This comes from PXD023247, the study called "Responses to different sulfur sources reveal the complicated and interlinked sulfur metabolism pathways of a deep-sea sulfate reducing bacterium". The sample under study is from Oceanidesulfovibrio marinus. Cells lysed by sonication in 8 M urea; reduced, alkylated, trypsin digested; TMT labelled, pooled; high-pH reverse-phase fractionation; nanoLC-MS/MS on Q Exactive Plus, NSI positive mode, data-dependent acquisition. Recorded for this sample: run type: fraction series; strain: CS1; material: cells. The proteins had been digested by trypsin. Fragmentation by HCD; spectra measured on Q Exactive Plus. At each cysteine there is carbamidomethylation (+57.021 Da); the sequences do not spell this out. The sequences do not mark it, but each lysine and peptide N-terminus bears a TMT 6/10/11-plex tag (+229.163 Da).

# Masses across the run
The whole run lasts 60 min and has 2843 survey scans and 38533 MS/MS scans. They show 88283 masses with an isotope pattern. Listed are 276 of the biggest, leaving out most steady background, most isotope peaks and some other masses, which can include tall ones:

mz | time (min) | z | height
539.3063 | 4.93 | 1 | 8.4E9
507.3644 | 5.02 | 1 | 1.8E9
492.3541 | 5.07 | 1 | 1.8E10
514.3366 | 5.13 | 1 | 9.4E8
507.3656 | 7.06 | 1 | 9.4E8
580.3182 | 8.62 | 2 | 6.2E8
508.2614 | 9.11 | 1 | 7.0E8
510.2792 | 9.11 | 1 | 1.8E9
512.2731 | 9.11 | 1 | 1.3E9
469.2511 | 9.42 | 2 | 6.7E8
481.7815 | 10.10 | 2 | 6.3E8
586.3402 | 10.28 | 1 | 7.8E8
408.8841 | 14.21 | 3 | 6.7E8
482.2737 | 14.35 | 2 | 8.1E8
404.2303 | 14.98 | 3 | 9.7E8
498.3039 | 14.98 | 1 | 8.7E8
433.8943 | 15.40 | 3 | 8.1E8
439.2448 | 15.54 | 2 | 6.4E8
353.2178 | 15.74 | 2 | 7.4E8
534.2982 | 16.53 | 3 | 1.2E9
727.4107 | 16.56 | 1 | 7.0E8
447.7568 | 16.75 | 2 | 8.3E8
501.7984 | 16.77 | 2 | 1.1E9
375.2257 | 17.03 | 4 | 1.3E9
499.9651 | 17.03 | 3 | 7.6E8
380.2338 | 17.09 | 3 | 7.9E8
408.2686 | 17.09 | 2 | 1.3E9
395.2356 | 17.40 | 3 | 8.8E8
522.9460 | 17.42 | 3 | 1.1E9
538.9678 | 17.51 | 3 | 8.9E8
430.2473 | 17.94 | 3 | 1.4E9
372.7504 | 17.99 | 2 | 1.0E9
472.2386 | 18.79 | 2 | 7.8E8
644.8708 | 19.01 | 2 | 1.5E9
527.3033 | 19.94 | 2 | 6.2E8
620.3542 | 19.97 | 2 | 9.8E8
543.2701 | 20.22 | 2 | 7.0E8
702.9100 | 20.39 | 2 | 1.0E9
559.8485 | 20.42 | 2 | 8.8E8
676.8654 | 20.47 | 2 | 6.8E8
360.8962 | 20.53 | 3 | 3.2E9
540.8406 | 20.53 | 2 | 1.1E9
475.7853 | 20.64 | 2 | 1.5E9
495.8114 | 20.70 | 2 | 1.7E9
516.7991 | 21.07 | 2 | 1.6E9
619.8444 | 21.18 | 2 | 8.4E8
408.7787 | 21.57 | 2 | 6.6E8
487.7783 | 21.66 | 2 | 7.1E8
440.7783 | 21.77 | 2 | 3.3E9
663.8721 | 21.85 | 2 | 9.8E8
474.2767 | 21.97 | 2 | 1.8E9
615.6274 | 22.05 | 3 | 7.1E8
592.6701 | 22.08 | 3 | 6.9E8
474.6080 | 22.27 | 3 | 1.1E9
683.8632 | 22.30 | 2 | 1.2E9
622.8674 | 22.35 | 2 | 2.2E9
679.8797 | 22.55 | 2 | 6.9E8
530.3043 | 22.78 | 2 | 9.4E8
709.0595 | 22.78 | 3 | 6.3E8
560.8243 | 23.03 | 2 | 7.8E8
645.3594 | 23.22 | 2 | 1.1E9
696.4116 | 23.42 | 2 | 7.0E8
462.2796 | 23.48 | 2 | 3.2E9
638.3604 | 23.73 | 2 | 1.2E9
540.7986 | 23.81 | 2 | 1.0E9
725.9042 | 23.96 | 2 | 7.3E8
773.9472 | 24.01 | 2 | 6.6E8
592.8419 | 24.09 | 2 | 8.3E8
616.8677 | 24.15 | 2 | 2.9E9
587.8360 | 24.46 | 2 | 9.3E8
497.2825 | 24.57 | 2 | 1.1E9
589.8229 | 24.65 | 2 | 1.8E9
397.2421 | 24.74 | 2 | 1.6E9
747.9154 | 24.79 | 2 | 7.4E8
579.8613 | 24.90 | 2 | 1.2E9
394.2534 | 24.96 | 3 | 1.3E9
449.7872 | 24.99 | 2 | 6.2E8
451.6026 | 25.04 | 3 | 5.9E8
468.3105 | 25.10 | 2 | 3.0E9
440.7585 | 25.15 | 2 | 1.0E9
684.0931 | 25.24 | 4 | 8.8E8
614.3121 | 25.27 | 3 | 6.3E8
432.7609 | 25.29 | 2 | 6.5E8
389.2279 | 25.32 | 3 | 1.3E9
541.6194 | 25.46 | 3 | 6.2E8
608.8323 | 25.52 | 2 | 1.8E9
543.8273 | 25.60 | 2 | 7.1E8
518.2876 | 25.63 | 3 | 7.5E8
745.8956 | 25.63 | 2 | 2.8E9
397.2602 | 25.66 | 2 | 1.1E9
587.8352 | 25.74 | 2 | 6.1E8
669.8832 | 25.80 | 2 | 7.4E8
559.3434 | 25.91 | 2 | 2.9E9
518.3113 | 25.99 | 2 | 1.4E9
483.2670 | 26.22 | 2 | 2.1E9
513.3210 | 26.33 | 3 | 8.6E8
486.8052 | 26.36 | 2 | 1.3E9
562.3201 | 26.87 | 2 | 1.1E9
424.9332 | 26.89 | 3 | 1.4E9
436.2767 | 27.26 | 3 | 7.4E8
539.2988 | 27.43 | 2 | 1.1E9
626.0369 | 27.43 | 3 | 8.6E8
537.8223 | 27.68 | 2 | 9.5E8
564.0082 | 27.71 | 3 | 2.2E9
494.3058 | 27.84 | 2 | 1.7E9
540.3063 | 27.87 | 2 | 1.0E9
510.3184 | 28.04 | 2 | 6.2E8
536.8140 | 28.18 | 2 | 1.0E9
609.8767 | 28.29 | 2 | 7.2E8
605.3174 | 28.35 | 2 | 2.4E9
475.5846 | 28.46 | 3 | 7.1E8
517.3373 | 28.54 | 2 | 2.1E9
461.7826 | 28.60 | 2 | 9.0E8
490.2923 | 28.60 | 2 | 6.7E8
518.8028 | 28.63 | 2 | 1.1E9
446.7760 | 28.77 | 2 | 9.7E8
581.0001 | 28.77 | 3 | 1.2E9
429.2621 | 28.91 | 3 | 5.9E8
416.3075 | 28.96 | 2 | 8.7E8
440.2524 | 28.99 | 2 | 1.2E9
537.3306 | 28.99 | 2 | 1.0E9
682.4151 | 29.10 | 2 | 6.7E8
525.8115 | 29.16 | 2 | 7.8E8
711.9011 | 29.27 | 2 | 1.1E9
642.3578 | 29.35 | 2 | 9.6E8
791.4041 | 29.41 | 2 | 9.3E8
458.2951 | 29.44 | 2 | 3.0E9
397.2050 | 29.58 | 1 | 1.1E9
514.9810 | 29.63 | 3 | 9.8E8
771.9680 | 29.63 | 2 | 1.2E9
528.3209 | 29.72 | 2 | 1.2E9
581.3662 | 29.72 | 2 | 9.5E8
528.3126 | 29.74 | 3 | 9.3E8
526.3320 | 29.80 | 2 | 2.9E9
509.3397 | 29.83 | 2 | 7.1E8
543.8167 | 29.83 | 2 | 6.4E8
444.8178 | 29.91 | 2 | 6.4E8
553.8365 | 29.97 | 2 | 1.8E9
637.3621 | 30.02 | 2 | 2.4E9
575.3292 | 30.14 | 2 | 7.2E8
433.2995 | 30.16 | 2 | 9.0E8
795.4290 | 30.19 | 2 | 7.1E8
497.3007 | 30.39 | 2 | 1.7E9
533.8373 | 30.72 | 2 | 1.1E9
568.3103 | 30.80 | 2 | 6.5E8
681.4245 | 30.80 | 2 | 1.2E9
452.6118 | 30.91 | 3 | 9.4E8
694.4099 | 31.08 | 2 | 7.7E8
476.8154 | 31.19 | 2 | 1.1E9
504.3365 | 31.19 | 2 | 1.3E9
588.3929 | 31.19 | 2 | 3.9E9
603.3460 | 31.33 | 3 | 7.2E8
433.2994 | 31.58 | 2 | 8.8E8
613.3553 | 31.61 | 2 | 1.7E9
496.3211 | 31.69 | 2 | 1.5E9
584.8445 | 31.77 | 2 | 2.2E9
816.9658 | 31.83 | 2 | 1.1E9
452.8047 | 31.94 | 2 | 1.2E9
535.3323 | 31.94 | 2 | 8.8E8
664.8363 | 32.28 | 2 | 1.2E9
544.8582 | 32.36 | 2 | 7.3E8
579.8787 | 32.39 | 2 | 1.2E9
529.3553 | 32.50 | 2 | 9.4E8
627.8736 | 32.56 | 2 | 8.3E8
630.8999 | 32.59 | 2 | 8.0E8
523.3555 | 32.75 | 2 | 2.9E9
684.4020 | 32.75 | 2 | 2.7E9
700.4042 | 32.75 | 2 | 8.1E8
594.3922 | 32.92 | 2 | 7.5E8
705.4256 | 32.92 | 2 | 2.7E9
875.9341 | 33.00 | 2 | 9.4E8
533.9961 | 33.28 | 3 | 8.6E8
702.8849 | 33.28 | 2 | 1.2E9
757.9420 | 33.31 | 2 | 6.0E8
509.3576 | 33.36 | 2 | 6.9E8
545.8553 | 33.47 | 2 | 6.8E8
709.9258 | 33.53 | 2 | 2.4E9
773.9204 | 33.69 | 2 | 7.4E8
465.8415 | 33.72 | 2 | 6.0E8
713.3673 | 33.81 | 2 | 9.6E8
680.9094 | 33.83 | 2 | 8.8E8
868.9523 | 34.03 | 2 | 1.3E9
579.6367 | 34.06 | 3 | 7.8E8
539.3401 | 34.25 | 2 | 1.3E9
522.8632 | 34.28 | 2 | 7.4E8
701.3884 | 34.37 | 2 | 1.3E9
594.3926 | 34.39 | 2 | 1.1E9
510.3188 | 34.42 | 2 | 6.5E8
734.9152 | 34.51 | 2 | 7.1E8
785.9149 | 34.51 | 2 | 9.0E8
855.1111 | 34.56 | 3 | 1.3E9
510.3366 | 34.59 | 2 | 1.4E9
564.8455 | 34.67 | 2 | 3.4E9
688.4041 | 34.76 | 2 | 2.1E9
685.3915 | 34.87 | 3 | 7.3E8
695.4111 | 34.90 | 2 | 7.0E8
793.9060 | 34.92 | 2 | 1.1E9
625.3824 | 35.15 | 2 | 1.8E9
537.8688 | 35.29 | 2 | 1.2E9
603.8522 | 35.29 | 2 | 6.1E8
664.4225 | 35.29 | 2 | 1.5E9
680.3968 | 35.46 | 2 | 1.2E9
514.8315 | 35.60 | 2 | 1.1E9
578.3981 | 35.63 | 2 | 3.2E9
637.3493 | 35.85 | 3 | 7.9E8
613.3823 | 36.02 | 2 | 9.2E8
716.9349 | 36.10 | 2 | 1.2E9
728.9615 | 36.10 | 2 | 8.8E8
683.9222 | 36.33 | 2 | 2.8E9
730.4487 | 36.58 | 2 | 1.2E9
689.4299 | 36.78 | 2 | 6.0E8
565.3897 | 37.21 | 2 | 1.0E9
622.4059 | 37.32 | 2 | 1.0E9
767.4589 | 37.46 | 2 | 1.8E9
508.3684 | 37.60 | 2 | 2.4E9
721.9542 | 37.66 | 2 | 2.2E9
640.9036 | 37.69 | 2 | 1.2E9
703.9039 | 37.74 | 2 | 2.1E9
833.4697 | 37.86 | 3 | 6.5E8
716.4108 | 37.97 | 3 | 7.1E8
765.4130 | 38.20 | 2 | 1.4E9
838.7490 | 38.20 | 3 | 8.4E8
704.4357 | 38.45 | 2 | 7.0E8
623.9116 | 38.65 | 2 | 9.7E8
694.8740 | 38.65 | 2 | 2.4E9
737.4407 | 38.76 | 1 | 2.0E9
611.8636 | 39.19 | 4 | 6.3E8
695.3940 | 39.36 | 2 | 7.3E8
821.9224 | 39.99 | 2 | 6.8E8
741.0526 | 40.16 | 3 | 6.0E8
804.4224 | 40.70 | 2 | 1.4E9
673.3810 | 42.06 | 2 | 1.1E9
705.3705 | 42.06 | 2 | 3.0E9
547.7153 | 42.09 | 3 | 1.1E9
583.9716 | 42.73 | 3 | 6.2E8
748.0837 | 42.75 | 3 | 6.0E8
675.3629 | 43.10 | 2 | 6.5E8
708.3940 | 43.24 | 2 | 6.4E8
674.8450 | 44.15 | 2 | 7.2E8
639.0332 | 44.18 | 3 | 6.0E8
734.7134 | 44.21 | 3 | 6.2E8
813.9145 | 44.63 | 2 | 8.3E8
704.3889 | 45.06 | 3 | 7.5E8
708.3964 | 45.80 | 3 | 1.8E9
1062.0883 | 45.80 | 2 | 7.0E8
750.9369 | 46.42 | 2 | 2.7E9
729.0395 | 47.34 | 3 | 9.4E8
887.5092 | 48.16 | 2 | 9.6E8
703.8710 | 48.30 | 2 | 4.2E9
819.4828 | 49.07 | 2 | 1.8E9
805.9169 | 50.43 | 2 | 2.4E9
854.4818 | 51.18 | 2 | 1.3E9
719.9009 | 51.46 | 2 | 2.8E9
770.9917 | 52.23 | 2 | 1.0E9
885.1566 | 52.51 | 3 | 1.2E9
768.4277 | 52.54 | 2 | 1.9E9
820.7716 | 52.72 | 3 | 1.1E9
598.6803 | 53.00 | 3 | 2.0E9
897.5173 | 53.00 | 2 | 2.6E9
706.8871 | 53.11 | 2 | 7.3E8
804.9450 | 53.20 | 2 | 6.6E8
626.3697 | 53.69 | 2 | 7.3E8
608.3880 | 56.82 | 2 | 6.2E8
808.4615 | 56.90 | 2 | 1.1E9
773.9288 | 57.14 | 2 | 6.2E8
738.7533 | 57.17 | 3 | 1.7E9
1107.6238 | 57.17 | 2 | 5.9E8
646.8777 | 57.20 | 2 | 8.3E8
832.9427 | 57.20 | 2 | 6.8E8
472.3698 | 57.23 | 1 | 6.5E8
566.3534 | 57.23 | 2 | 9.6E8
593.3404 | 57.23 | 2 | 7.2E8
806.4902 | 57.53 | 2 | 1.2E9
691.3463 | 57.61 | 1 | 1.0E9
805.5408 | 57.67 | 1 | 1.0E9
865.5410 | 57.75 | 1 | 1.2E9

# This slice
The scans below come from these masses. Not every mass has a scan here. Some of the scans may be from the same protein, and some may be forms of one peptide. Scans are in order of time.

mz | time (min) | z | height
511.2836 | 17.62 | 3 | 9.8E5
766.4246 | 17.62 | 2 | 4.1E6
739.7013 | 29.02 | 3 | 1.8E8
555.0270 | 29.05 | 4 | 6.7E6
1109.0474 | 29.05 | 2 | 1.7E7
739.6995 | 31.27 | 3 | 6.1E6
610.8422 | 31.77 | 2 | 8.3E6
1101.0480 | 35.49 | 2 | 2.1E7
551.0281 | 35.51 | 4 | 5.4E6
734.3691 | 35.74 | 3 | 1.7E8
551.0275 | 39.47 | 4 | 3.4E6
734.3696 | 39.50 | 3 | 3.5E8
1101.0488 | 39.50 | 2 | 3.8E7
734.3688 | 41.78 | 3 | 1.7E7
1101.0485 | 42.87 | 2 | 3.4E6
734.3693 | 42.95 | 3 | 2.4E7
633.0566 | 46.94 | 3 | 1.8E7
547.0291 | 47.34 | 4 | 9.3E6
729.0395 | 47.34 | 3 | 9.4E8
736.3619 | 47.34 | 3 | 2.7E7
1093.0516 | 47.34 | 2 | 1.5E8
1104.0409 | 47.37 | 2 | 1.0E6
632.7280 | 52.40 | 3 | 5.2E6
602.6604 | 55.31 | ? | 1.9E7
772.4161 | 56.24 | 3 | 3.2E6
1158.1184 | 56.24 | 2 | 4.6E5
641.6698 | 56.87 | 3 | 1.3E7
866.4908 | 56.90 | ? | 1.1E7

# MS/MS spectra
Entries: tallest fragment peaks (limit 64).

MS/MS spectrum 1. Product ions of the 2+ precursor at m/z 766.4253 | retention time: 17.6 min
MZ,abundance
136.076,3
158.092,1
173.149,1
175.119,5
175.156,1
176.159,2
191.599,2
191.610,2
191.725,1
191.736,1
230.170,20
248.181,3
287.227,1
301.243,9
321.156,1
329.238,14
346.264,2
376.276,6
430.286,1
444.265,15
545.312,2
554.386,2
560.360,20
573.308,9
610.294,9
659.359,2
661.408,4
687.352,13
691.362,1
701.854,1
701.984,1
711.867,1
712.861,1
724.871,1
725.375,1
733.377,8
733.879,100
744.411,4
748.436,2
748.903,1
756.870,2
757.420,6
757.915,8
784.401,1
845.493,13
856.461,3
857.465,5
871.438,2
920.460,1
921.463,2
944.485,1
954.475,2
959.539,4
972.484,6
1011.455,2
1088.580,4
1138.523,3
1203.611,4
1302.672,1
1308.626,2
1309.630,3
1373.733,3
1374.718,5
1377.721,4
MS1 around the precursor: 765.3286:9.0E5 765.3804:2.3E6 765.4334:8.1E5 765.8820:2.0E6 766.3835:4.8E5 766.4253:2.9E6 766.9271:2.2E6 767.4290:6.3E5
Sequence: VDENPSTPSK
Reliability: 99%
Annotated peaks:
230.170: intact tag
301.243: a1
329.238: b1
376.276: y1
444.265: b2
545.312: a3
560.360: y3
573.308: b3
659.359: a4
661.408: y4
687.352: b4
748.436: y5
757.420: precursor-H2O++
757.915: precursor-NH3++
784.401: b5
845.493: y6
871.438: b6
944.485: a7
954.475: b7-H2O
959.539: y7
972.484: b7
1088.580: y8
1203.611: y9

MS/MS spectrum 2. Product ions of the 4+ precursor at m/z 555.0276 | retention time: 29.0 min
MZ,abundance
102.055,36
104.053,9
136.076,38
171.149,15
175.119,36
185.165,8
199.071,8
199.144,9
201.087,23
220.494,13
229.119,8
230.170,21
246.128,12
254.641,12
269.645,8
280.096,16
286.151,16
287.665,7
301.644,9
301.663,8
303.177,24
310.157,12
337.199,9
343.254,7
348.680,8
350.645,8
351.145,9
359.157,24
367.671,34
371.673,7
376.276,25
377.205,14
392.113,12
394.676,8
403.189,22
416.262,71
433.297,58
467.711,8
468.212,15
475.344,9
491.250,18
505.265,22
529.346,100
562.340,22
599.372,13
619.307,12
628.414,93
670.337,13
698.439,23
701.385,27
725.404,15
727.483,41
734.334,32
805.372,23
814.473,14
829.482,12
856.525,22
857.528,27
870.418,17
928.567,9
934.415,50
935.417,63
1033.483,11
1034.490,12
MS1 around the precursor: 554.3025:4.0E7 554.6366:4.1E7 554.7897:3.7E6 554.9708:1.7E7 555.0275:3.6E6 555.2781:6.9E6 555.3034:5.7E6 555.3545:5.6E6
Sequence: AM(+15.99)GPVIDEM(+15.99)ASEYEGK
Reliability: 90%
Annotated peaks:
102.055: imm(E)
104.053: imm(M)
136.076: imm(Y)
230.170: intact tag
376.276: y1
433.297: y2
505.265: b3
562.340: y3
701.385: b5
725.404: y4
814.473: b6
Probably co-isolated: M(+15.99)NQDAEVVLIQR, charge 3, m/z 554.30; its peaks: y1 175.119, y2 303.177, y3 416.262, b2 491.250, y4 529.346, b3 619.307, y5 628.414, y6 727.483, b4 734.334, b5 805.372, y7 856.525, b6 934.415, b7 1033.483

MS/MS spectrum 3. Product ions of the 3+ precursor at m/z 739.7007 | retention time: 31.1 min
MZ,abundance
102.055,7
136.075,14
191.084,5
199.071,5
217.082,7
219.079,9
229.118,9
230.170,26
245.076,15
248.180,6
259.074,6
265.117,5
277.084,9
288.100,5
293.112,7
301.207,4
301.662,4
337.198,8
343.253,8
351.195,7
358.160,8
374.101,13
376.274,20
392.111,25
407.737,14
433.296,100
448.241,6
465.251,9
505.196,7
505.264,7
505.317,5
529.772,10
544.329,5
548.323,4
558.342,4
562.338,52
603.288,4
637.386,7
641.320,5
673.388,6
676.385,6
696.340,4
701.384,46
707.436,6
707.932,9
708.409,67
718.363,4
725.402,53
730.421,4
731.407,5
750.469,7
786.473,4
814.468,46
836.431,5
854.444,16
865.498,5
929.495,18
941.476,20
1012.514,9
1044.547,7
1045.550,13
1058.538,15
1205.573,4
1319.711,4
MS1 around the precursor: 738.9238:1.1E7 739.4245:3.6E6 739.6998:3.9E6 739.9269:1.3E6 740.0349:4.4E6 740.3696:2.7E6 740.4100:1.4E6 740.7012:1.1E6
The same neutral mass as scan 2, at another charge, but 2 min later. Shared peaks include scan 2's b3, b5, b6, y1, y2, y3 and y4.
Sequence: AM(+15.99)GPVIDEM(+15.99)ASEYEGK
Reliability: 99%
Annotated peaks:
102.055: imm(E)
136.075: imm(Y)
191.084: M(+15.99)A-CO internal
199.071: SE-H2O internal
217.082: SE internal
219.079: M(+15.99)A internal
229.118: ID internal
230.170: intact tag
245.076: DE internal
259.074: EM(+15.99)-H2O internal
265.117: EY-CO internal
277.084: EM(+15.99) internal
293.112: EY internal
301.207: b1
358.160: IDE internal
374.101: DEM(+15.99)-H2O internal
376.274: y1
392.111: DEM(+15.99) internal
433.296: y2
448.241: b2
505.196: IDEM(+15.99) internal
505.264: b3
544.329: y3-H2O
562.338: y3
637.386: b5-CH4SO
673.388: a5
701.384: b5
718.363: precursor-CH4SO+++
725.402: y4
750.469: b6-CH4SO
786.473: a6
814.468: b6
836.431: y5-H2O
854.444: y5
865.498: b7-CH4SO
929.495: b7
941.476: y6
1012.514: y7
1058.538: b8
1205.573: b9

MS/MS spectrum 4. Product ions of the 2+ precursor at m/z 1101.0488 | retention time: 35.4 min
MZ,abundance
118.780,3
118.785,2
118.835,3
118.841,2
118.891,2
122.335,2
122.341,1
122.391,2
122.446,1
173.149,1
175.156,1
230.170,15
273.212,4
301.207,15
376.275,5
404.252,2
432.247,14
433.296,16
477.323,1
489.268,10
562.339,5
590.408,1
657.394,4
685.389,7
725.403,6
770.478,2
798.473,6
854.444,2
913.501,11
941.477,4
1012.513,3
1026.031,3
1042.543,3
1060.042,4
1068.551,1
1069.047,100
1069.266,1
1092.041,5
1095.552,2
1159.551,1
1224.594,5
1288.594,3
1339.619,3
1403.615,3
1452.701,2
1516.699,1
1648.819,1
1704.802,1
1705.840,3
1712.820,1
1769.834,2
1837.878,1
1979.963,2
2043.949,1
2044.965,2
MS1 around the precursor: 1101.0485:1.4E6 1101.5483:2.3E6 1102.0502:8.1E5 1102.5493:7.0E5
Against scan 3, this peptide measures about 16.00 Da lighter. The peaks in common include scan 3's b1, y1, y2, y3, y4, y5, y6 and y7. Shifted by that mass: that scan's b2 to 432.247, b3 to 489.268, b5 to 685.389, b6 to 798.473, b7 to 913.501.
Sequence: AMGPVIDEM(+15.99)ASEYEGK
Reliability: 99%
Annotated peaks:
230.170: intact tag
273.212: a1
301.207: b1
376.275: y1
404.252: a2
432.247: b2
433.296: y2
489.268: b3
562.339: y3
657.394: a5
685.389: b5
725.403: y4
770.478: a6
798.473: b6
854.444: y5
913.501: b7
941.477: y6
1012.513: y7
1042.543: b8
1069.047: precursor-CH4SO++
1092.041: precursor-H2O++
1095.552: y8-CH4SO
1159.551: y8
1224.594: y9-CH4SO
1288.594: y9
1339.619: y10-CH4SO
1403.615: y10
1452.701: y11-CH4SO
1516.699: y11
1648.819: y13-CH4SO
1704.802: b14-CH4SO
1705.840: y14-CH4SO
1712.820: y13
1769.834: y14

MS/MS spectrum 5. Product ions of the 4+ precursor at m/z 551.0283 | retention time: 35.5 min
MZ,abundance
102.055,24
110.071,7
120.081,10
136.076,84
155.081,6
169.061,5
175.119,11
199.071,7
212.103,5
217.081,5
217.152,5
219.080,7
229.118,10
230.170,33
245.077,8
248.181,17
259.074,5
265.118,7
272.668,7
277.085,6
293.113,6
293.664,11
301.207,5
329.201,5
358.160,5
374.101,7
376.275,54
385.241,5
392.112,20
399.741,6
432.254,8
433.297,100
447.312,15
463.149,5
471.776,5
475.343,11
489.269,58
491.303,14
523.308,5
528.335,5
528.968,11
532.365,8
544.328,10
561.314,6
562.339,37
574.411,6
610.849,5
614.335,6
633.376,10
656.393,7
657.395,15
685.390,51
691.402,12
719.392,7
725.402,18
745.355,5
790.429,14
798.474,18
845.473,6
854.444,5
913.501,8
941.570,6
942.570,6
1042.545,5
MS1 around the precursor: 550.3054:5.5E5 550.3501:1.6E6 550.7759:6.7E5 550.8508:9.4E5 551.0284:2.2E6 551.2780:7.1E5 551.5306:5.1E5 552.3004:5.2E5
Same neutral mass as scan 4, in a different charge state and at about the same time. The peaks in common include scan 4's b6, b7, b8, y1, y2, y3, y4 and y5.
Sequence: AMGPVIDEM(+15.99)ASEYEGK
Reliability: 99%
Annotated peaks:
102.055: imm(E)
136.076: imm(Y)
155.081: GP internal
199.071: SE-H2O internal
217.081: SE internal
217.152: y2++
219.080: M(+15.99)A internal
229.118: ID internal
230.170: intact tag
245.077: DE internal
259.074: EM(+15.99)-H2O internal
265.118: EY-CO internal
272.668: y3-H2O++
277.085: EM(+15.99) internal
293.113: EY internal
301.207: b1
358.160: IDE internal
374.101: DEM(+15.99)-H2O internal
376.275: y1
392.112: DEM(+15.99) internal
433.297: y2
463.149: DEM(+15.99)A internal
489.269: b3
544.328: y3-H2O
562.339: y3
657.395: a5
685.390: b5
725.402: y4
798.474: b6
854.444: y5
913.501: b7
1042.545: b8

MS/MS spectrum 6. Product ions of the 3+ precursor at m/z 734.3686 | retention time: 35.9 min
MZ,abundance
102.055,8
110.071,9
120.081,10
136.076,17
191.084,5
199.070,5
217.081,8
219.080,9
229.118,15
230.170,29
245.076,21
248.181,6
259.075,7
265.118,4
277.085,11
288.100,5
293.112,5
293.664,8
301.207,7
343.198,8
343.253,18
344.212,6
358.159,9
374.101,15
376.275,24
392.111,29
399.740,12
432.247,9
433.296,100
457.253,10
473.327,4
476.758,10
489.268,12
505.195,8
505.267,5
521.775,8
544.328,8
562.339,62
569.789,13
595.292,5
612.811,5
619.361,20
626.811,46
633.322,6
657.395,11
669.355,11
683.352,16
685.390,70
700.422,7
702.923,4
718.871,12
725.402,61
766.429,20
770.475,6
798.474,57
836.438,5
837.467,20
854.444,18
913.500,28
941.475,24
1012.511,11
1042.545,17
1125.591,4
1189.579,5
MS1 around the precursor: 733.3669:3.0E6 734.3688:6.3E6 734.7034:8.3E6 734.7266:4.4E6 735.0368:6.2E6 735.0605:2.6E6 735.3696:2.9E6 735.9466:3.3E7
Same neutral mass as scan 5, in a different charge state and at about the same time. The peaks in common include scan 5's b6, b7, b8, y1, y2, y3, y4 and y5.
Sequence: AMGPVIDEM(+15.99)ASEYEGK
Reliability: 99%
Annotated peaks:
102.055: imm(E)
136.076: imm(Y)
191.084: M(+15.99)A-CO internal
199.070: SE-H2O internal
217.081: SE internal
219.080: M(+15.99)A internal
229.118: ID internal
230.170: intact tag
245.076: DE internal
259.075: EM(+15.99)-H2O internal
265.118: EY-CO internal
277.085: EM(+15.99) internal
293.112: EY internal
301.207: b1
358.159: IDE internal
374.101: DEM(+15.99)-H2O internal
376.275: y1
392.111: DEM(+15.99) internal
432.247: b2
433.296: y2
489.268: b3
505.195: IDEM(+15.99) internal
544.328: y3-H2O
562.339: y3
657.395: a5
685.390: b5
725.402: y4
770.475: a6
798.474: b6
836.438: y5-H2O
854.444: y5
913.500: b7
941.475: y6
1012.511: y7
1042.545: b8
1189.579: b9
Probably co-isolated: LPPYHDGENIAFGEGK, charge 3, m/z 734.73; its peaks: y4 619.361, b4 700.422, y5 766.429, y6 837.467

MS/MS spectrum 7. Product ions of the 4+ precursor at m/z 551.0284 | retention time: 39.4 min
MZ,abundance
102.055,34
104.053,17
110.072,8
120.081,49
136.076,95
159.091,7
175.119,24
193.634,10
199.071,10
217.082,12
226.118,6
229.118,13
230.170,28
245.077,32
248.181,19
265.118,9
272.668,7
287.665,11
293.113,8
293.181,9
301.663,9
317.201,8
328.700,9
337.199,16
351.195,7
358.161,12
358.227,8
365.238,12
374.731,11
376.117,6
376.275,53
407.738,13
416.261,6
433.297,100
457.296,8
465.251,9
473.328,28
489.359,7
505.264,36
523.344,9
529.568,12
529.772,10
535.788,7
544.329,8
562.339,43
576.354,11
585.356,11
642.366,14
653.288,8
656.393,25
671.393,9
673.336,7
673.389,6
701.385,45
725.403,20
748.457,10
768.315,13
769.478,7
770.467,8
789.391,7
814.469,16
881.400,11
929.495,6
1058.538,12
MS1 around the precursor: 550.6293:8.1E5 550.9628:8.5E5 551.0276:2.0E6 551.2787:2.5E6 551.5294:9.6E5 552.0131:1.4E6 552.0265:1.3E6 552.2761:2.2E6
Same precursor as scan 5, but 4 min later. A modification may sit on another residue here, which would move the fragments between the two sites. The peaks in common include scan 5's y1, y2, y3 and y4.
Sequence: AM(+15.99)GPVIDEMASEYEGK
Reliability: 99%
Annotated peaks:
102.055: imm(E)
104.053: imm(M)
136.076: imm(Y)
199.071: SE-H2O internal
217.082: SE internal
229.118: ID internal
230.170: intact tag
245.077: DE internal
265.118: EY-CO internal
272.668: y3-H2O++
293.113: EY internal
358.161: IDE internal
376.117: DEM internal
376.275: y1
433.297: y2
505.264: b3
544.329: y3-H2O
562.339: y3
673.389: a5
701.385: b5
725.403: y4
814.469: b6
929.495: b7
1058.538: b8

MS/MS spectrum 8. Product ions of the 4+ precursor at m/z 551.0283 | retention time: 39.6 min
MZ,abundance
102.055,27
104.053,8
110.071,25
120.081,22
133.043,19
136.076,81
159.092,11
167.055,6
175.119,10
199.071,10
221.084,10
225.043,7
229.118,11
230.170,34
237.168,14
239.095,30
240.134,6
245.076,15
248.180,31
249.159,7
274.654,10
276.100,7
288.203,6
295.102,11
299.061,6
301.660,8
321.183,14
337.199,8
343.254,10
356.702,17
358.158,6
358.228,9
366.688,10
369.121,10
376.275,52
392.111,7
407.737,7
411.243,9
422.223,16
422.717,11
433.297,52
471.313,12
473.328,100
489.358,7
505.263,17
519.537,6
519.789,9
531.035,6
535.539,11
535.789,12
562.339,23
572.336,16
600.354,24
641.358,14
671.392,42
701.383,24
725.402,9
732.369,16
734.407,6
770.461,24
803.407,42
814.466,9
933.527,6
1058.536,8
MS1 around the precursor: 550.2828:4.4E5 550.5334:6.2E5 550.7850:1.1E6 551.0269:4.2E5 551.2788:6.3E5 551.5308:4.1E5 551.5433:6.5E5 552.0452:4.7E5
The same precursor as scan 5, but 4 min later. A modification may sit on another residue here, which would move the fragments between the two sites. The peaks in common include that scan's y1, y2, y3 and y4.
Sequence: AM(+15.99)GPVIDEMASEYEGK
Reliability: 99%
Annotated peaks:
102.055: imm(E)
104.053: imm(M)
136.076: imm(Y)
230.170: intact tag
358.158: IDE internal
376.275: y1
433.297: y2
505.263: b3
562.339: y3
701.383: b5
725.402: y4
814.466: b6
1058.536: b8

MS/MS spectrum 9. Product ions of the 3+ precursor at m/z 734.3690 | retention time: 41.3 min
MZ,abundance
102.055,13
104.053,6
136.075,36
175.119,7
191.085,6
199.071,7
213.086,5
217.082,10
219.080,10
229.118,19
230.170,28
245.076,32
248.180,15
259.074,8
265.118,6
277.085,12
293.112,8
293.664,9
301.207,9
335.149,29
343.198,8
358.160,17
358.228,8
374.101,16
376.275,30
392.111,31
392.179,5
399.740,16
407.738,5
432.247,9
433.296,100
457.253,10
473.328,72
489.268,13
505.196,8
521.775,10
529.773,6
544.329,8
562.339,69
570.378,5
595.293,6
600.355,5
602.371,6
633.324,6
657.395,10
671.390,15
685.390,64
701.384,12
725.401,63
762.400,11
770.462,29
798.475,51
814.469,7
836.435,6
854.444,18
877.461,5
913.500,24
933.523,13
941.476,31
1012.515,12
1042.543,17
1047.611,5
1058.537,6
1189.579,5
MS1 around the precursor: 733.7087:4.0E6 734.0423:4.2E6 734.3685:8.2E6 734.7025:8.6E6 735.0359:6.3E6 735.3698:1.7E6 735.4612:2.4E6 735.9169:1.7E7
The same neutral mass as scan 7, at another charge, but 2 min later. A modification may sit on another residue here, which would move the fragments between the two sites. Recurring here: scan 7's y1, y2, y3 and y4.
Sequence: AMGPVIDEM(+15.99)ASEYEGK
Reliability: 99%
Annotated peaks:
102.055: imm(E)
104.053: imm(M)
136.075: imm(Y)
191.085: M(+15.99)A-CO internal
199.071: SE-H2O internal
217.082: SE internal
219.080: M(+15.99)A internal
229.118: ID internal
230.170: intact tag
245.076: DE internal
259.074: EM(+15.99)-H2O internal
265.118: EY-CO internal
277.085: EM(+15.99) internal
293.112: EY internal
301.207: b1
358.160: IDE internal
374.101: DEM(+15.99)-H2O internal
376.275: y1
392.111: DEM(+15.99) internal
432.247: b2
433.296: y2
489.268: b3
505.196: IDEM(+15.99) internal
544.329: y3-H2O
562.339: y3
657.395: a5
685.390: b5
725.401: y4
798.475: b6
836.435: y5-H2O
854.444: y5
913.500: b7
941.476: y6
1012.515: y7
1042.543: b8
1189.579: b9

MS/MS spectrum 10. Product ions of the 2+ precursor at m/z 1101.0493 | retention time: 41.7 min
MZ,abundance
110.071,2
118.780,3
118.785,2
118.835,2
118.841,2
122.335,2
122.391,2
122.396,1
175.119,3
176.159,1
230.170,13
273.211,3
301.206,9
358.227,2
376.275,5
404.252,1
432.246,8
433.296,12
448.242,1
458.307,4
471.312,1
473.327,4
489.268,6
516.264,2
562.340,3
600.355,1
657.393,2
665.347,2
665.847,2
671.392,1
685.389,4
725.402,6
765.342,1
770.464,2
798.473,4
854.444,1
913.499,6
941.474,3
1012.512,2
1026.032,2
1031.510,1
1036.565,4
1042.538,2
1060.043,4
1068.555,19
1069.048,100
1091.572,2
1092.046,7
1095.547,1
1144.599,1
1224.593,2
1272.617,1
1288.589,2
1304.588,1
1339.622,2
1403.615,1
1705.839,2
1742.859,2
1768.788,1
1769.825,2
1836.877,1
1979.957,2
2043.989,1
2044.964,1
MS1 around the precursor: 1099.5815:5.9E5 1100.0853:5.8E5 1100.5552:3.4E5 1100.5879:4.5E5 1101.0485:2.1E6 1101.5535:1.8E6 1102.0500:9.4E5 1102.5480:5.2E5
The same neutral mass as scan 5, at another charge, but 6 min later. Shared peaks include scan 5's b6, b7, b8, y1, y2, y3, y4 and y5.
Sequence: AMGPVIDEM(+15.99)ASEYEGK
Reliability: 99%
Annotated peaks:
230.170: intact tag
273.211: a1
301.206: b1
376.275: y1
404.252: a2
432.246: b2
433.296: y2
489.268: b3
562.340: y3
657.393: a5
685.389: b5
725.402: y4
798.473: b6
854.444: y5
913.499: b7
941.474: y6
1012.512: y7
1042.538: b8
1069.048: precursor-CH4SO++
1092.046: precursor-H2O++
1095.547: y8-CH4SO
1224.593: y9-CH4SO
1288.589: y9
1339.622: y10-CH4SO
1403.615: y10
1705.839: y14-CH4SO
1768.788: b14
1836.877: y15-CH4SO

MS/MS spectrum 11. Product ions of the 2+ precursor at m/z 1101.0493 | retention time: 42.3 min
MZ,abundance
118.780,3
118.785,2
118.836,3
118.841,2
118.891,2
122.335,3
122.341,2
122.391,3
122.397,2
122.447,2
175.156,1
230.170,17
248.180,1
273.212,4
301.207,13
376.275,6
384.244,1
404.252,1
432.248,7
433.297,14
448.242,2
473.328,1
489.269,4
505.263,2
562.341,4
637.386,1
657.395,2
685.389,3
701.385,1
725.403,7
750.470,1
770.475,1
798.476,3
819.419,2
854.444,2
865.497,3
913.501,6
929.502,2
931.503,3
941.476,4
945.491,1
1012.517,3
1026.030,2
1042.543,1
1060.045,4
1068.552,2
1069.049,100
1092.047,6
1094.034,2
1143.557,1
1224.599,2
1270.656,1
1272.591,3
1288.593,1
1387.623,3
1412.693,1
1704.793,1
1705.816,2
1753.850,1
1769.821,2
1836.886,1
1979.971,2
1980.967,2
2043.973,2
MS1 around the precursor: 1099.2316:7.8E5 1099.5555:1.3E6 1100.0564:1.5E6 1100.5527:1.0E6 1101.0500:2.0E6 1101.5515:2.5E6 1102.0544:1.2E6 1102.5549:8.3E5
The same precursor as scan 10. Shared peaks include scan 10's y1, y2, y3, y4, y5, y6, y7 and y9.
Sequence: AMGPVIDEM(+15.99)ASEYEGK
Reliability: 98%
Annotated peaks:
230.170: intact tag
273.212: a1
301.207: b1
376.275: y1
404.252: a2
432.248: b2
433.297: y2
489.269: b3
562.341: y3
657.395: a5
685.389: b5
725.403: y4
770.475: a6
798.476: b6
854.444: y5
913.501: b7
941.476: y6
1012.517: y7
1042.543: b8
1069.049: precursor-CH4SO++
1092.047: precursor-H2O++
1224.599: y9-CH4SO
1288.593: y9
1412.693: b12-CH4SO
1704.793: b14-CH4SO
1836.886: y15-CH4SO

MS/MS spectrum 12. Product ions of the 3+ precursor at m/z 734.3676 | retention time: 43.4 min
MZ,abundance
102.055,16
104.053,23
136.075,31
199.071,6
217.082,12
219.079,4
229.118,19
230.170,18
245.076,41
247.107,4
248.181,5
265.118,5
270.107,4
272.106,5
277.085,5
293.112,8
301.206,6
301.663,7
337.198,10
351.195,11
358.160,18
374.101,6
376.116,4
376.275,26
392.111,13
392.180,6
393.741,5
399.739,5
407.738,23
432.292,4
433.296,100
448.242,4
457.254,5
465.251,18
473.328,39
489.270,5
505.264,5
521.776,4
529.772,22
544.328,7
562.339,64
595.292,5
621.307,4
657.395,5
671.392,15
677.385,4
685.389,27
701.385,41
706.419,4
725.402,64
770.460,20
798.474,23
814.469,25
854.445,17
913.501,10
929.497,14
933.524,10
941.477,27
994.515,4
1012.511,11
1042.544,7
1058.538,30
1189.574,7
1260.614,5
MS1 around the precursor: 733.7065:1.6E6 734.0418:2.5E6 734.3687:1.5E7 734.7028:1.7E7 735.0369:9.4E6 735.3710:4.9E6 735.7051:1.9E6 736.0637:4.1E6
The same neutral mass as scan 4, at another charge, but 8 min later. A modification may sit on another residue here, which would move the fragments between the two sites. Recurring here: scan 4's b1, y1, y2, y3, y4, y5, y6 and y7.
Sequence: AM(+15.99)GPVIDEMASEYEGK
Reliability: 99%
Annotated peaks:
102.055: imm(E)
104.053: imm(M)
136.075: imm(Y)
199.071: SE-H2O internal
217.082: SE internal
229.118: ID internal
230.170: intact tag
245.076: DE internal
265.118: EY-CO internal
293.112: EY internal
301.206: b1
358.160: IDE internal
376.116: DEM internal
376.275: y1
433.296: y2
448.242: b2
505.264: b3
544.328: y3-H2O
562.339: y3
701.385: b5
725.402: y4
814.469: b6
854.445: y5
929.497: b7
941.477: y6
1012.511: y7
1058.538: b8
1189.574: b9
1260.614: b10

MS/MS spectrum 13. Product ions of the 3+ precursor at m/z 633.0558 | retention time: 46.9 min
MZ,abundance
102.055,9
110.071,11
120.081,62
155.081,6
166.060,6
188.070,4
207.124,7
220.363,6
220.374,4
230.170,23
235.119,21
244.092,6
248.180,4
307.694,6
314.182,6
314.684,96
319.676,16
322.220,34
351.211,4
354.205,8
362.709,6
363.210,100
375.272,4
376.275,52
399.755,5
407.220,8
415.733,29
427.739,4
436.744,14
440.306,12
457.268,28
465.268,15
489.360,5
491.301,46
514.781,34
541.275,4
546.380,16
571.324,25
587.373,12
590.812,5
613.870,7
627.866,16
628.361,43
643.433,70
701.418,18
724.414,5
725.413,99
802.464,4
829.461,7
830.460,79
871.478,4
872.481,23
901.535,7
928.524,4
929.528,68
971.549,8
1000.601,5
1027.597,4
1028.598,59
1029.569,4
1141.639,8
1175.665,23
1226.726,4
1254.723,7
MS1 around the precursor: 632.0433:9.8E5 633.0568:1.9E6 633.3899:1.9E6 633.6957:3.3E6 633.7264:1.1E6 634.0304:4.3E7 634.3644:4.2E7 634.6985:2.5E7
Sequence: RLDAIN(+0.98)DLIPGLK
Reliability: 99%
Annotated peaks:
230.170: intact tag
307.694: b3++
322.220: y4++
376.275: y1
399.755: b5++
457.268: b6++
489.360: y2
514.781: b7++
546.380: y3
571.324: b8++
627.866: b9++
643.433: y4
1141.639: b8
1226.726: a9
1254.723: b9

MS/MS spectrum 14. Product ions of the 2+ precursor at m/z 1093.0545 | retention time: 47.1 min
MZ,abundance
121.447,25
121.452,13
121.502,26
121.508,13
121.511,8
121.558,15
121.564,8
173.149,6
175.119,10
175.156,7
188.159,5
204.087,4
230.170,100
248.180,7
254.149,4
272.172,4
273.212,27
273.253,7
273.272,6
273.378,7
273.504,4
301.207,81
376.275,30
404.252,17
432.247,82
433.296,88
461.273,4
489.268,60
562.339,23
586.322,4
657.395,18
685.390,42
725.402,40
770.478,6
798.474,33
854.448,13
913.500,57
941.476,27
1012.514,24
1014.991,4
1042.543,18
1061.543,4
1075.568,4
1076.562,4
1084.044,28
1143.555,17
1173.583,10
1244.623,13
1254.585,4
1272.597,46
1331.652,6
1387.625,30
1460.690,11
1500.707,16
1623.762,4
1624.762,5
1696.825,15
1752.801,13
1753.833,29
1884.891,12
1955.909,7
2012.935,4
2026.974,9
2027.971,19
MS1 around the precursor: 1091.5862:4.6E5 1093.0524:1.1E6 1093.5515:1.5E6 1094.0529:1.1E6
Compared with scan 12, this peptide measures about 15.99 Da lighter. The peaks in common include that scan's b1, y1, y2, y3, y4, y5, y6 and y7. Moved by the same mass: scan 12's b2 to 432.247, b3 to 489.268, b5 to 685.390, b6 to 798.474, b7 to 913.500.
Sequence: AMGPVIDEMASEYEGK
Reliability: 99%
Annotated peaks:
230.170: intact tag
254.149: GPV internal
273.212: a1
301.207: b1
376.275: y1
404.252: a2
432.247: b2
433.296: y2
461.273: a3
489.268: b3
562.339: y3
586.322: b4
657.395: a5
685.390: b5
725.402: y4
770.478: a6
798.474: b6
854.448: y5
913.500: b7
941.476: y6
1012.514: y7
1042.543: b8
1084.044: precursor-H2O++
1143.555: y8
1173.583: b9
1244.623: b10
1254.585: y9-H2O
1272.597: y9
1331.652: b11
1387.625: y10
1460.690: b12
1500.707: y11
1623.762: b13
1624.762: b13 13C
1696.825: y13
1752.801: b14
1884.891: y15

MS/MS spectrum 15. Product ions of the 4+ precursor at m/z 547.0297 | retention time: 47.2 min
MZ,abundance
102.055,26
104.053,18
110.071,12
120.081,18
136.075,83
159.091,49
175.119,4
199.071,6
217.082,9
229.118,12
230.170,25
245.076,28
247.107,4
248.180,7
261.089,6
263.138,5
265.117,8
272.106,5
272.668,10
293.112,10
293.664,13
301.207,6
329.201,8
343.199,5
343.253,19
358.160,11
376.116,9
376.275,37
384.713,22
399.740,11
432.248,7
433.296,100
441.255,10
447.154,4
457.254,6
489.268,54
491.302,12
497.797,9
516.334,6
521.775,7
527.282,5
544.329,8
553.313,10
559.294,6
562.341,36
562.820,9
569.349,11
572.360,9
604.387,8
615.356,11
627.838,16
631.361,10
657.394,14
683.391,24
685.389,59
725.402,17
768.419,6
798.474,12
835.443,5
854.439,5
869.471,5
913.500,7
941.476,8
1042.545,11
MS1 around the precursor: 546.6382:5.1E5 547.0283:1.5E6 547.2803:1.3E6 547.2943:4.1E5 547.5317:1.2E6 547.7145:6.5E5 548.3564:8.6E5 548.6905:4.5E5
Same neutral mass as scan 14, at another charge and at about the same time. Recurring here: that scan's b7, b8, y1, y2, y3, y4, y5 and y6.
Sequence: AMGPVIDEMASEYEGK
Reliability: 99%
Annotated peaks:
102.055: imm(E)
104.053: imm(M)
136.075: imm(Y)
199.071: SE-H2O internal
217.082: SE internal
229.118: ID internal
230.170: intact tag
245.076: DE internal
261.089: EM internal
265.117: EY-CO internal
272.668: y3-H2O++
293.112: EY internal
301.207: b1
358.160: IDE internal
376.116: DEM internal
376.275: y1
432.248: b2
433.296: y2
447.154: DEMA internal
489.268: b3
544.329: y3-H2O
562.341: y3
657.394: a5
685.389: b5
725.402: y4
798.474: b6
854.439: y5
913.500: b7
941.476: y6
1042.545: b8

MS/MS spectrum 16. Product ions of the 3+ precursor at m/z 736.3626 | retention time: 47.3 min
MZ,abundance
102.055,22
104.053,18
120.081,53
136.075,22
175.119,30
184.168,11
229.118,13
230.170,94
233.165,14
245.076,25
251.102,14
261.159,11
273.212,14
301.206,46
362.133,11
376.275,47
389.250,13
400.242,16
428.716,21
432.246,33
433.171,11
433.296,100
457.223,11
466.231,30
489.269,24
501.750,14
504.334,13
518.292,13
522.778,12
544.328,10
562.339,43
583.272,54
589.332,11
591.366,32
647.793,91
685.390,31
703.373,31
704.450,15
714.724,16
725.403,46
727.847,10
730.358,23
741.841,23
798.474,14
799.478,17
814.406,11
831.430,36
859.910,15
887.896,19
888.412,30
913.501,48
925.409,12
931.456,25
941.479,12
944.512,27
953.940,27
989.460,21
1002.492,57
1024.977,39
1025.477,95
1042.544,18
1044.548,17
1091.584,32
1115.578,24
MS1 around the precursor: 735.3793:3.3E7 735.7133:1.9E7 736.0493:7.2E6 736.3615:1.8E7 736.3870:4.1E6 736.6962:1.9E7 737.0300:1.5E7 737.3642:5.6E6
Sequence: none found

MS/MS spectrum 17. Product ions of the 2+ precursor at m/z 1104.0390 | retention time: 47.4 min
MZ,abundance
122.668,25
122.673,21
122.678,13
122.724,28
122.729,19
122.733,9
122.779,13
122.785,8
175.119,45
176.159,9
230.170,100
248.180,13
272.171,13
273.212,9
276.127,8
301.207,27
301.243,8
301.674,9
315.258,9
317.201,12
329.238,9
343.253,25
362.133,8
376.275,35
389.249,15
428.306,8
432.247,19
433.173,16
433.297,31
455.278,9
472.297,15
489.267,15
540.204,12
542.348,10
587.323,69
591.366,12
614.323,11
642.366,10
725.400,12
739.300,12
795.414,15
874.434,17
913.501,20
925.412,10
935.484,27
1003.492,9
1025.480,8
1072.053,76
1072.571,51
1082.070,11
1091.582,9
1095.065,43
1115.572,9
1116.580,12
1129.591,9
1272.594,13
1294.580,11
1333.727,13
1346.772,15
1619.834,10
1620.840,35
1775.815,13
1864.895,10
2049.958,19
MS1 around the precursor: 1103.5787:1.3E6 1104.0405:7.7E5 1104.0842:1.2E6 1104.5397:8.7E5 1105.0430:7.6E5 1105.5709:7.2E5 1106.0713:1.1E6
Sequence: AMGPVIDEMASEYEGK, carrying a sodium ion in place of a proton (+21.982 Da) at an undetermined site
Reliability: 40%
Annotated peaks:
230.170: intact tag
273.212: a1
301.207: b1
376.275: y1
432.247: b2
433.297: y2
489.267: b3
725.400: y4
935.484: b7
1272.594: y9
1775.815: y14

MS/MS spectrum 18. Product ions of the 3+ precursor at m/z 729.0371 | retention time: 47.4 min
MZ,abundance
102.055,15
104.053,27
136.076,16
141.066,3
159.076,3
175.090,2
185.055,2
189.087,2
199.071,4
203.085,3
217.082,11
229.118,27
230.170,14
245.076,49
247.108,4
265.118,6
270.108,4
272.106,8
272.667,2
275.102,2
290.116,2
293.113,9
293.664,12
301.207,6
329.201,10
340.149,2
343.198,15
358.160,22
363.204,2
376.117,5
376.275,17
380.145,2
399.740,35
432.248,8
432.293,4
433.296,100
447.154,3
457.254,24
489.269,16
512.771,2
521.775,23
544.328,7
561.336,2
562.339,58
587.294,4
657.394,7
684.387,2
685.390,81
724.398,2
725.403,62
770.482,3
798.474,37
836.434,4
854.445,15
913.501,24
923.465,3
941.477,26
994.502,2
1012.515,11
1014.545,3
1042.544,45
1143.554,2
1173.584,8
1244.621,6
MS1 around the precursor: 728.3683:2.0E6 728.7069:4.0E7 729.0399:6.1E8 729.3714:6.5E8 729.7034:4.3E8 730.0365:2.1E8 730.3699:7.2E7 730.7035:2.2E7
Same neutral mass as scan 15, at another charge and at about the same time. The peaks in common include that scan's b7, b8, y1, y2, y3, y4, y5 and y6.
Sequence: AMGPVIDEMASEYEGK
Reliability: 99%
Annotated peaks:
102.055: imm(E)
104.053: imm(M)
136.076: imm(Y)
141.066: AS-H2O internal
159.076: AS internal
175.090: MA-CO internal
189.087: SE-CO internal
199.071: SE-H2O internal
203.085: MA internal
217.082: SE internal
229.118: ID internal
230.170: intact tag
245.076: DE internal
265.118: EY-CO internal
272.106: MAS-H2O internal
272.667: y3-H2O++
275.102: EY-H2O internal
290.116: MAS internal
293.113: EY internal
301.207: b1
340.149: IDE-H2O internal
358.160: IDE internal
363.204: y4++
376.117: DEM internal
376.275: y1
380.145: SEY internal
432.248: b2
433.296: y2
447.154: DEMA internal
489.269: b3
544.328: y3-H2O
562.339: y3
657.394: a5
685.390: b5
725.403: y4
770.482: a6
798.474: b6
836.434: y5-H2O
854.445: y5
913.501: b7
923.465: y6-H2O
941.477: y6
994.502: y7-H2O
1012.515: y7
1014.545: a8
1042.544: b8
1143.554: y8
1173.584: b9
1244.621: b10

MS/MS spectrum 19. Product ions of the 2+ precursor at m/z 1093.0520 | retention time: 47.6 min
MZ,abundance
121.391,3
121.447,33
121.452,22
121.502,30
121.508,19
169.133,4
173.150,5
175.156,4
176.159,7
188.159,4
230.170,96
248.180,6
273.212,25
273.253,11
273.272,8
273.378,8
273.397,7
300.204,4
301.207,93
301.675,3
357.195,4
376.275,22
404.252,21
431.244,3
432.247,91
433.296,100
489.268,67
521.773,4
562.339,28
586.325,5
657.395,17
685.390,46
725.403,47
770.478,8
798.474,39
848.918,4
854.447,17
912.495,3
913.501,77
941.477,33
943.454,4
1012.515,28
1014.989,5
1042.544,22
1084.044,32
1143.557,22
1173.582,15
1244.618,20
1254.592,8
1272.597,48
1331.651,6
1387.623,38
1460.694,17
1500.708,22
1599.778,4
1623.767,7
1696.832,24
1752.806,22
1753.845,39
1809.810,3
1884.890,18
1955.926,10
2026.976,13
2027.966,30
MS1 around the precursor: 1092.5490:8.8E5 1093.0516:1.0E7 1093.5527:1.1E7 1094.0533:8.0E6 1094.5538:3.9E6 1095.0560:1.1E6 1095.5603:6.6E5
Same neutral mass as scan 18, in a different charge state and at about the same time. The peaks in common include that scan's y1, y2, y3, y4, y5, y6, y7 and y8.
Sequence: AMGPVIDEMASEYEGK
Reliability: 99%
Annotated peaks:
230.170: intact tag
273.212: a1
301.207: b1
376.275: y1
404.252: a2
432.247: b2
433.296: y2
489.268: b3
562.339: y3
586.325: b4
657.395: a5
685.390: b5
725.403: y4
770.478: a6
798.474: b6
848.918: y13++
854.447: y5
913.501: b7
941.477: y6
1012.515: y7
1042.544: b8
1084.044: precursor-H2O++
1143.557: y8
1173.582: b9
1244.618: b10
1254.592: y9-H2O
1272.597: y9
1331.651: b11
1387.623: y10
1460.694: b12
1500.708: y11
1599.778: y12
1623.767: b13
1696.832: y13
1752.806: b14
1753.845: y14
1809.810: b15
1884.890: y15

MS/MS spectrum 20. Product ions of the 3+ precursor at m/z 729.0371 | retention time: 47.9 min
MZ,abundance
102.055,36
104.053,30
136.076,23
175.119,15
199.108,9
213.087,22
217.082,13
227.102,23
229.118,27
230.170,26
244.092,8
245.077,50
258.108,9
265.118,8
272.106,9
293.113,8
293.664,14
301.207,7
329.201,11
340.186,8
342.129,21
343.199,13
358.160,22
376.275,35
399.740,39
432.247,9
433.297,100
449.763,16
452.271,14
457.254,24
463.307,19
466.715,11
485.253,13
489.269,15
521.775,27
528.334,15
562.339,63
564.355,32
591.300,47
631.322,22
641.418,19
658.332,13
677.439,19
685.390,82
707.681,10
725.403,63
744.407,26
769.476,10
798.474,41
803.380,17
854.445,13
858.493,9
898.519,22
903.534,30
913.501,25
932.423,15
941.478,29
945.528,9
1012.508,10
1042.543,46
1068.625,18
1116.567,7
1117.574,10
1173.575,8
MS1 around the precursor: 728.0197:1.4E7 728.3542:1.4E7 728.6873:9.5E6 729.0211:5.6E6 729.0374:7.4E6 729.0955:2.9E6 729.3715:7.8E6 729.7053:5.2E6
Same precursor as scan 18. Recurring here: that scan's b9, y1, y2, y3, y4, y5, y6 and y7.
Sequence: AMGPVIDEMASEYEGK
Reliability: 99%
Annotated peaks:
102.055: imm(E)
104.053: imm(M)
136.076: imm(Y)
217.082: SE internal
229.118: ID internal
230.170: intact tag
245.077: DE internal
265.118: EY-CO internal
293.113: EY internal
301.207: b1
358.160: IDE internal
376.275: y1
432.247: b2
433.297: y2
489.269: b3
562.339: y3
685.390: b5
725.403: y4
798.474: b6
854.445: y5
913.501: b7
941.478: y6
1012.508: y7
1042.543: b8
1173.575: b9
Probably co-isolated: QGLIQELGVNPELTSK, charge 3, m/z 728.76; its peaks: y2 463.307, b3 528.334, y3 564.355, b4 641.418, y4 677.439, b5 769.476, b6 898.519, y6 903.534, b8 1068.625

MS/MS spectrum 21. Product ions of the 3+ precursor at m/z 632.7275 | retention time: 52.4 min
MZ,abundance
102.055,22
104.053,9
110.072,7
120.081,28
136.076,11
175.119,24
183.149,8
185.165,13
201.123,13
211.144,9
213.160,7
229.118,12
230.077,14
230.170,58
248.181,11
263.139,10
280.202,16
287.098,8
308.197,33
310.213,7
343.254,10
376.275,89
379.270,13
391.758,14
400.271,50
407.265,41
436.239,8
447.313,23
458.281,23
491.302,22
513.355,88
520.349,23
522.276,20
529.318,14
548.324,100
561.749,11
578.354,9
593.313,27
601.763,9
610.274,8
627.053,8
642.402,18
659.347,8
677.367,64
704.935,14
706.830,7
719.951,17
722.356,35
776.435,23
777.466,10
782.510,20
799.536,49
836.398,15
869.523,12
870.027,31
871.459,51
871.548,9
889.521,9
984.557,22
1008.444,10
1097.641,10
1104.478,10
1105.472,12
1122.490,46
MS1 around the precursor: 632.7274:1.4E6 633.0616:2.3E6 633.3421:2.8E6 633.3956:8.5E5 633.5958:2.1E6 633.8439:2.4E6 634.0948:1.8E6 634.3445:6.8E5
Sequence: LDAINDLIPGLKR
Reliability: 99%
Annotated peaks:
175.119: y1
230.170: intact tag
343.254: b1
391.758: y5-NH3++
400.271: y5++
458.281: b2
513.355: y7++
529.318: b3
627.053: precursor-NH3+++
642.402: b4
719.951: y11++
777.466: y12++
782.510: y5-NH3
799.536: y5
984.557: b7
1097.641: b8

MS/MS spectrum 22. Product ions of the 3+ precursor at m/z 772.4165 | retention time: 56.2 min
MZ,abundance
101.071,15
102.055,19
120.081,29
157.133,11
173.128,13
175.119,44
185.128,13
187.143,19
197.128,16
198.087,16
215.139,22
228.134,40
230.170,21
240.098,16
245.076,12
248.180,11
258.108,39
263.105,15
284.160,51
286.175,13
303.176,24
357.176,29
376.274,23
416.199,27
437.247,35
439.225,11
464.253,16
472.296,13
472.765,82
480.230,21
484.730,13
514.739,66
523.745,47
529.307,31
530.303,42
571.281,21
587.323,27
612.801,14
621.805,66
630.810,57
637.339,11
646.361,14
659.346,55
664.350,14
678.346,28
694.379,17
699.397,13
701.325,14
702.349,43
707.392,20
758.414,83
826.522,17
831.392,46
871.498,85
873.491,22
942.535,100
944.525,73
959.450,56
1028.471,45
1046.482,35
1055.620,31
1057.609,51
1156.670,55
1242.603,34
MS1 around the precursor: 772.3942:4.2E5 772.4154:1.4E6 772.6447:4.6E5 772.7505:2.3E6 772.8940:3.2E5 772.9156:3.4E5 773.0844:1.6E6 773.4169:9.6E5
Sequence: ELDDEQSLTIAIVENLQR
Reliability: 99%
Annotated peaks:
101.071: imm(Q)
102.055: imm(E)
175.119: y1
230.170: intact tag
286.175: TIA internal
303.176: y2
357.176: ENL internal
472.296: b2
530.303: y4
587.323: b3
659.346: y5
702.349: b4
758.414: y6
831.392: b5
871.498: y7
942.535: y8
959.450: b6
1028.471: b7-H2O
1046.482: b7
1055.620: y9
1156.670: y10
1242.603: b9-H2O

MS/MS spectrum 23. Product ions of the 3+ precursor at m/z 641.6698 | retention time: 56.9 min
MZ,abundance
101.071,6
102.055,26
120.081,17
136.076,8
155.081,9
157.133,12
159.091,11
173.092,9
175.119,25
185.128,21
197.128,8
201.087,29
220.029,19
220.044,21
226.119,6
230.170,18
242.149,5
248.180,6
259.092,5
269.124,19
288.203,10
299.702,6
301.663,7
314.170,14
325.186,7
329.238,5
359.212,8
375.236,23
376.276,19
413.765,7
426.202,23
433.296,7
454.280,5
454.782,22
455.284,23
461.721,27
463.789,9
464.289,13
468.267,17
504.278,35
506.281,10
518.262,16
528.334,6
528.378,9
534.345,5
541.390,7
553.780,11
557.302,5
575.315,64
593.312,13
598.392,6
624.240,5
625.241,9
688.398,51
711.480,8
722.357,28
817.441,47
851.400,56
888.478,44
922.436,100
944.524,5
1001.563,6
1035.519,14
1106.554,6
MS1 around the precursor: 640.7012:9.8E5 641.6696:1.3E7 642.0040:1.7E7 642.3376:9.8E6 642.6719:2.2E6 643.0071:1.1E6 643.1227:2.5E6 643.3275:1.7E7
Sequence: EFSEEALAELAESIR
Reliability: 99%
Annotated peaks:
102.055: imm(E)
120.081: imm(F)
157.133: AL-CO internal
173.092: EA-CO internal
175.119: y1
185.128: AL internal
201.087: EA internal
230.170: intact tag
259.092: EE internal
288.203: y2
314.170: EAL internal
359.212: b1
375.236: y3
504.278: y4
506.281: b2
557.302: y5-H2O
575.315: y5
593.312: b3
688.398: y6
722.357: b4
817.441: y7
851.400: b5
888.478: y8
922.436: b6
1001.563: y9
1035.519: b7
1106.554: b8

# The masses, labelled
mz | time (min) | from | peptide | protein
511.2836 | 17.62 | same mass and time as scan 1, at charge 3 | VDENPSTPSK | trxA
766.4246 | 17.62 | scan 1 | VDENPSTPSK | trxA
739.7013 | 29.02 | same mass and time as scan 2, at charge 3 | AM(+15.99)GPVIDEM(+15.99)ASEYEGK | trxA
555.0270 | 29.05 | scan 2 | AM(+15.99)GPVIDEM(+15.99)ASEYEGK | trxA
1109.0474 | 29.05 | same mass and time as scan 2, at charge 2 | AM(+15.99)GPVIDEM(+15.99)ASEYEGK | trxA
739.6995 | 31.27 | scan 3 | AM(+15.99)GPVIDEM(+15.99)ASEYEGK | trxA
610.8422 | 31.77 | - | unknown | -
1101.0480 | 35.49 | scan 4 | AMGPVIDEM(+15.99)ASEYEGK | trxA
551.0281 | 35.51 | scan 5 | AMGPVIDEM(+15.99)ASEYEGK | trxA
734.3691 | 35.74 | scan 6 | AMGPVIDEM(+15.99)ASEYEGK | trxA
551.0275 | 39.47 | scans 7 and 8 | AM(+15.99)GPVIDEMASEYEGK | trxA
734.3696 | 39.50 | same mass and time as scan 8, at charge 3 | AM(+15.99)GPVIDEMASEYEGK | trxA
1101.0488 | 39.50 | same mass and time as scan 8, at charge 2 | AM(+15.99)GPVIDEMASEYEGK | trxA
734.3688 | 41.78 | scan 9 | AMGPVIDEM(+15.99)ASEYEGK | trxA
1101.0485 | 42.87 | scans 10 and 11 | AMGPVIDEM(+15.99)ASEYEGK | trxA
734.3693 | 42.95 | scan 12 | AM(+15.99)GPVIDEMASEYEGK | trxA
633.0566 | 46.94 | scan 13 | RLDAIN(+0.98)DLIPGLK | Dabb family protein (A0A6P1ZHN5)
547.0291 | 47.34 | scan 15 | AMGPVIDEMASEYEGK | trxA
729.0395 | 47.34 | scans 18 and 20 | AMGPVIDEMASEYEGK | trxA
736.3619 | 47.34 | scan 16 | unknown | -
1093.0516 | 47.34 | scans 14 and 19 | AMGPVIDEMASEYEGK | trxA
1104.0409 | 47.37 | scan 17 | AMGPVIDEMASEYEGK with a sodium ion in place of a proton (+21.982 Da); the site is not settled (only a guess) | trxA, if the peptide is right
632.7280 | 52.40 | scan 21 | LDAINDLIPGLKR | Dabb family protein (A0A6P1ZHN5)
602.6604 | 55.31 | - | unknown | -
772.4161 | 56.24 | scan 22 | ELDDEQSLTIAIVENLQR | Chromosome partitioning protein ParB (A0A6P1ZJU7)
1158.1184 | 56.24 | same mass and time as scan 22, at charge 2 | ELDDEQSLTIAIVENLQR | Chromosome partitioning protein ParB (A0A6P1ZJU7)
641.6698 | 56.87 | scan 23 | EFSEEALAELAESIR | Chromosome partitioning protein ParB (A0A6P1ZJU7)
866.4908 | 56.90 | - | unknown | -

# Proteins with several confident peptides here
- Scans 1, 2, 3, 4, 5, 6, 7, 8, 9, 10, 11, 12, 14, 15, 18, 19 and 20: 2 peptides of Thioredoxin (trxA, A0A6P1ZII2). These scans cover residues 35-50 and 58-67 of its 106 residues. Scan 17 may belong here too.
- Scans 13 and 21: 2 peptides of Dabb family protein (DQK91_08860, A0A6P1ZHN5). These scans cover residues 25-38 of its 96 residues.
- Scans 22 and 23: 2 peptides of Chromosome partitioning protein ParB (DQK91_04125, A0A6P1ZJU7). These scans cover residues 46-60 and 107-124 of its 303 residues.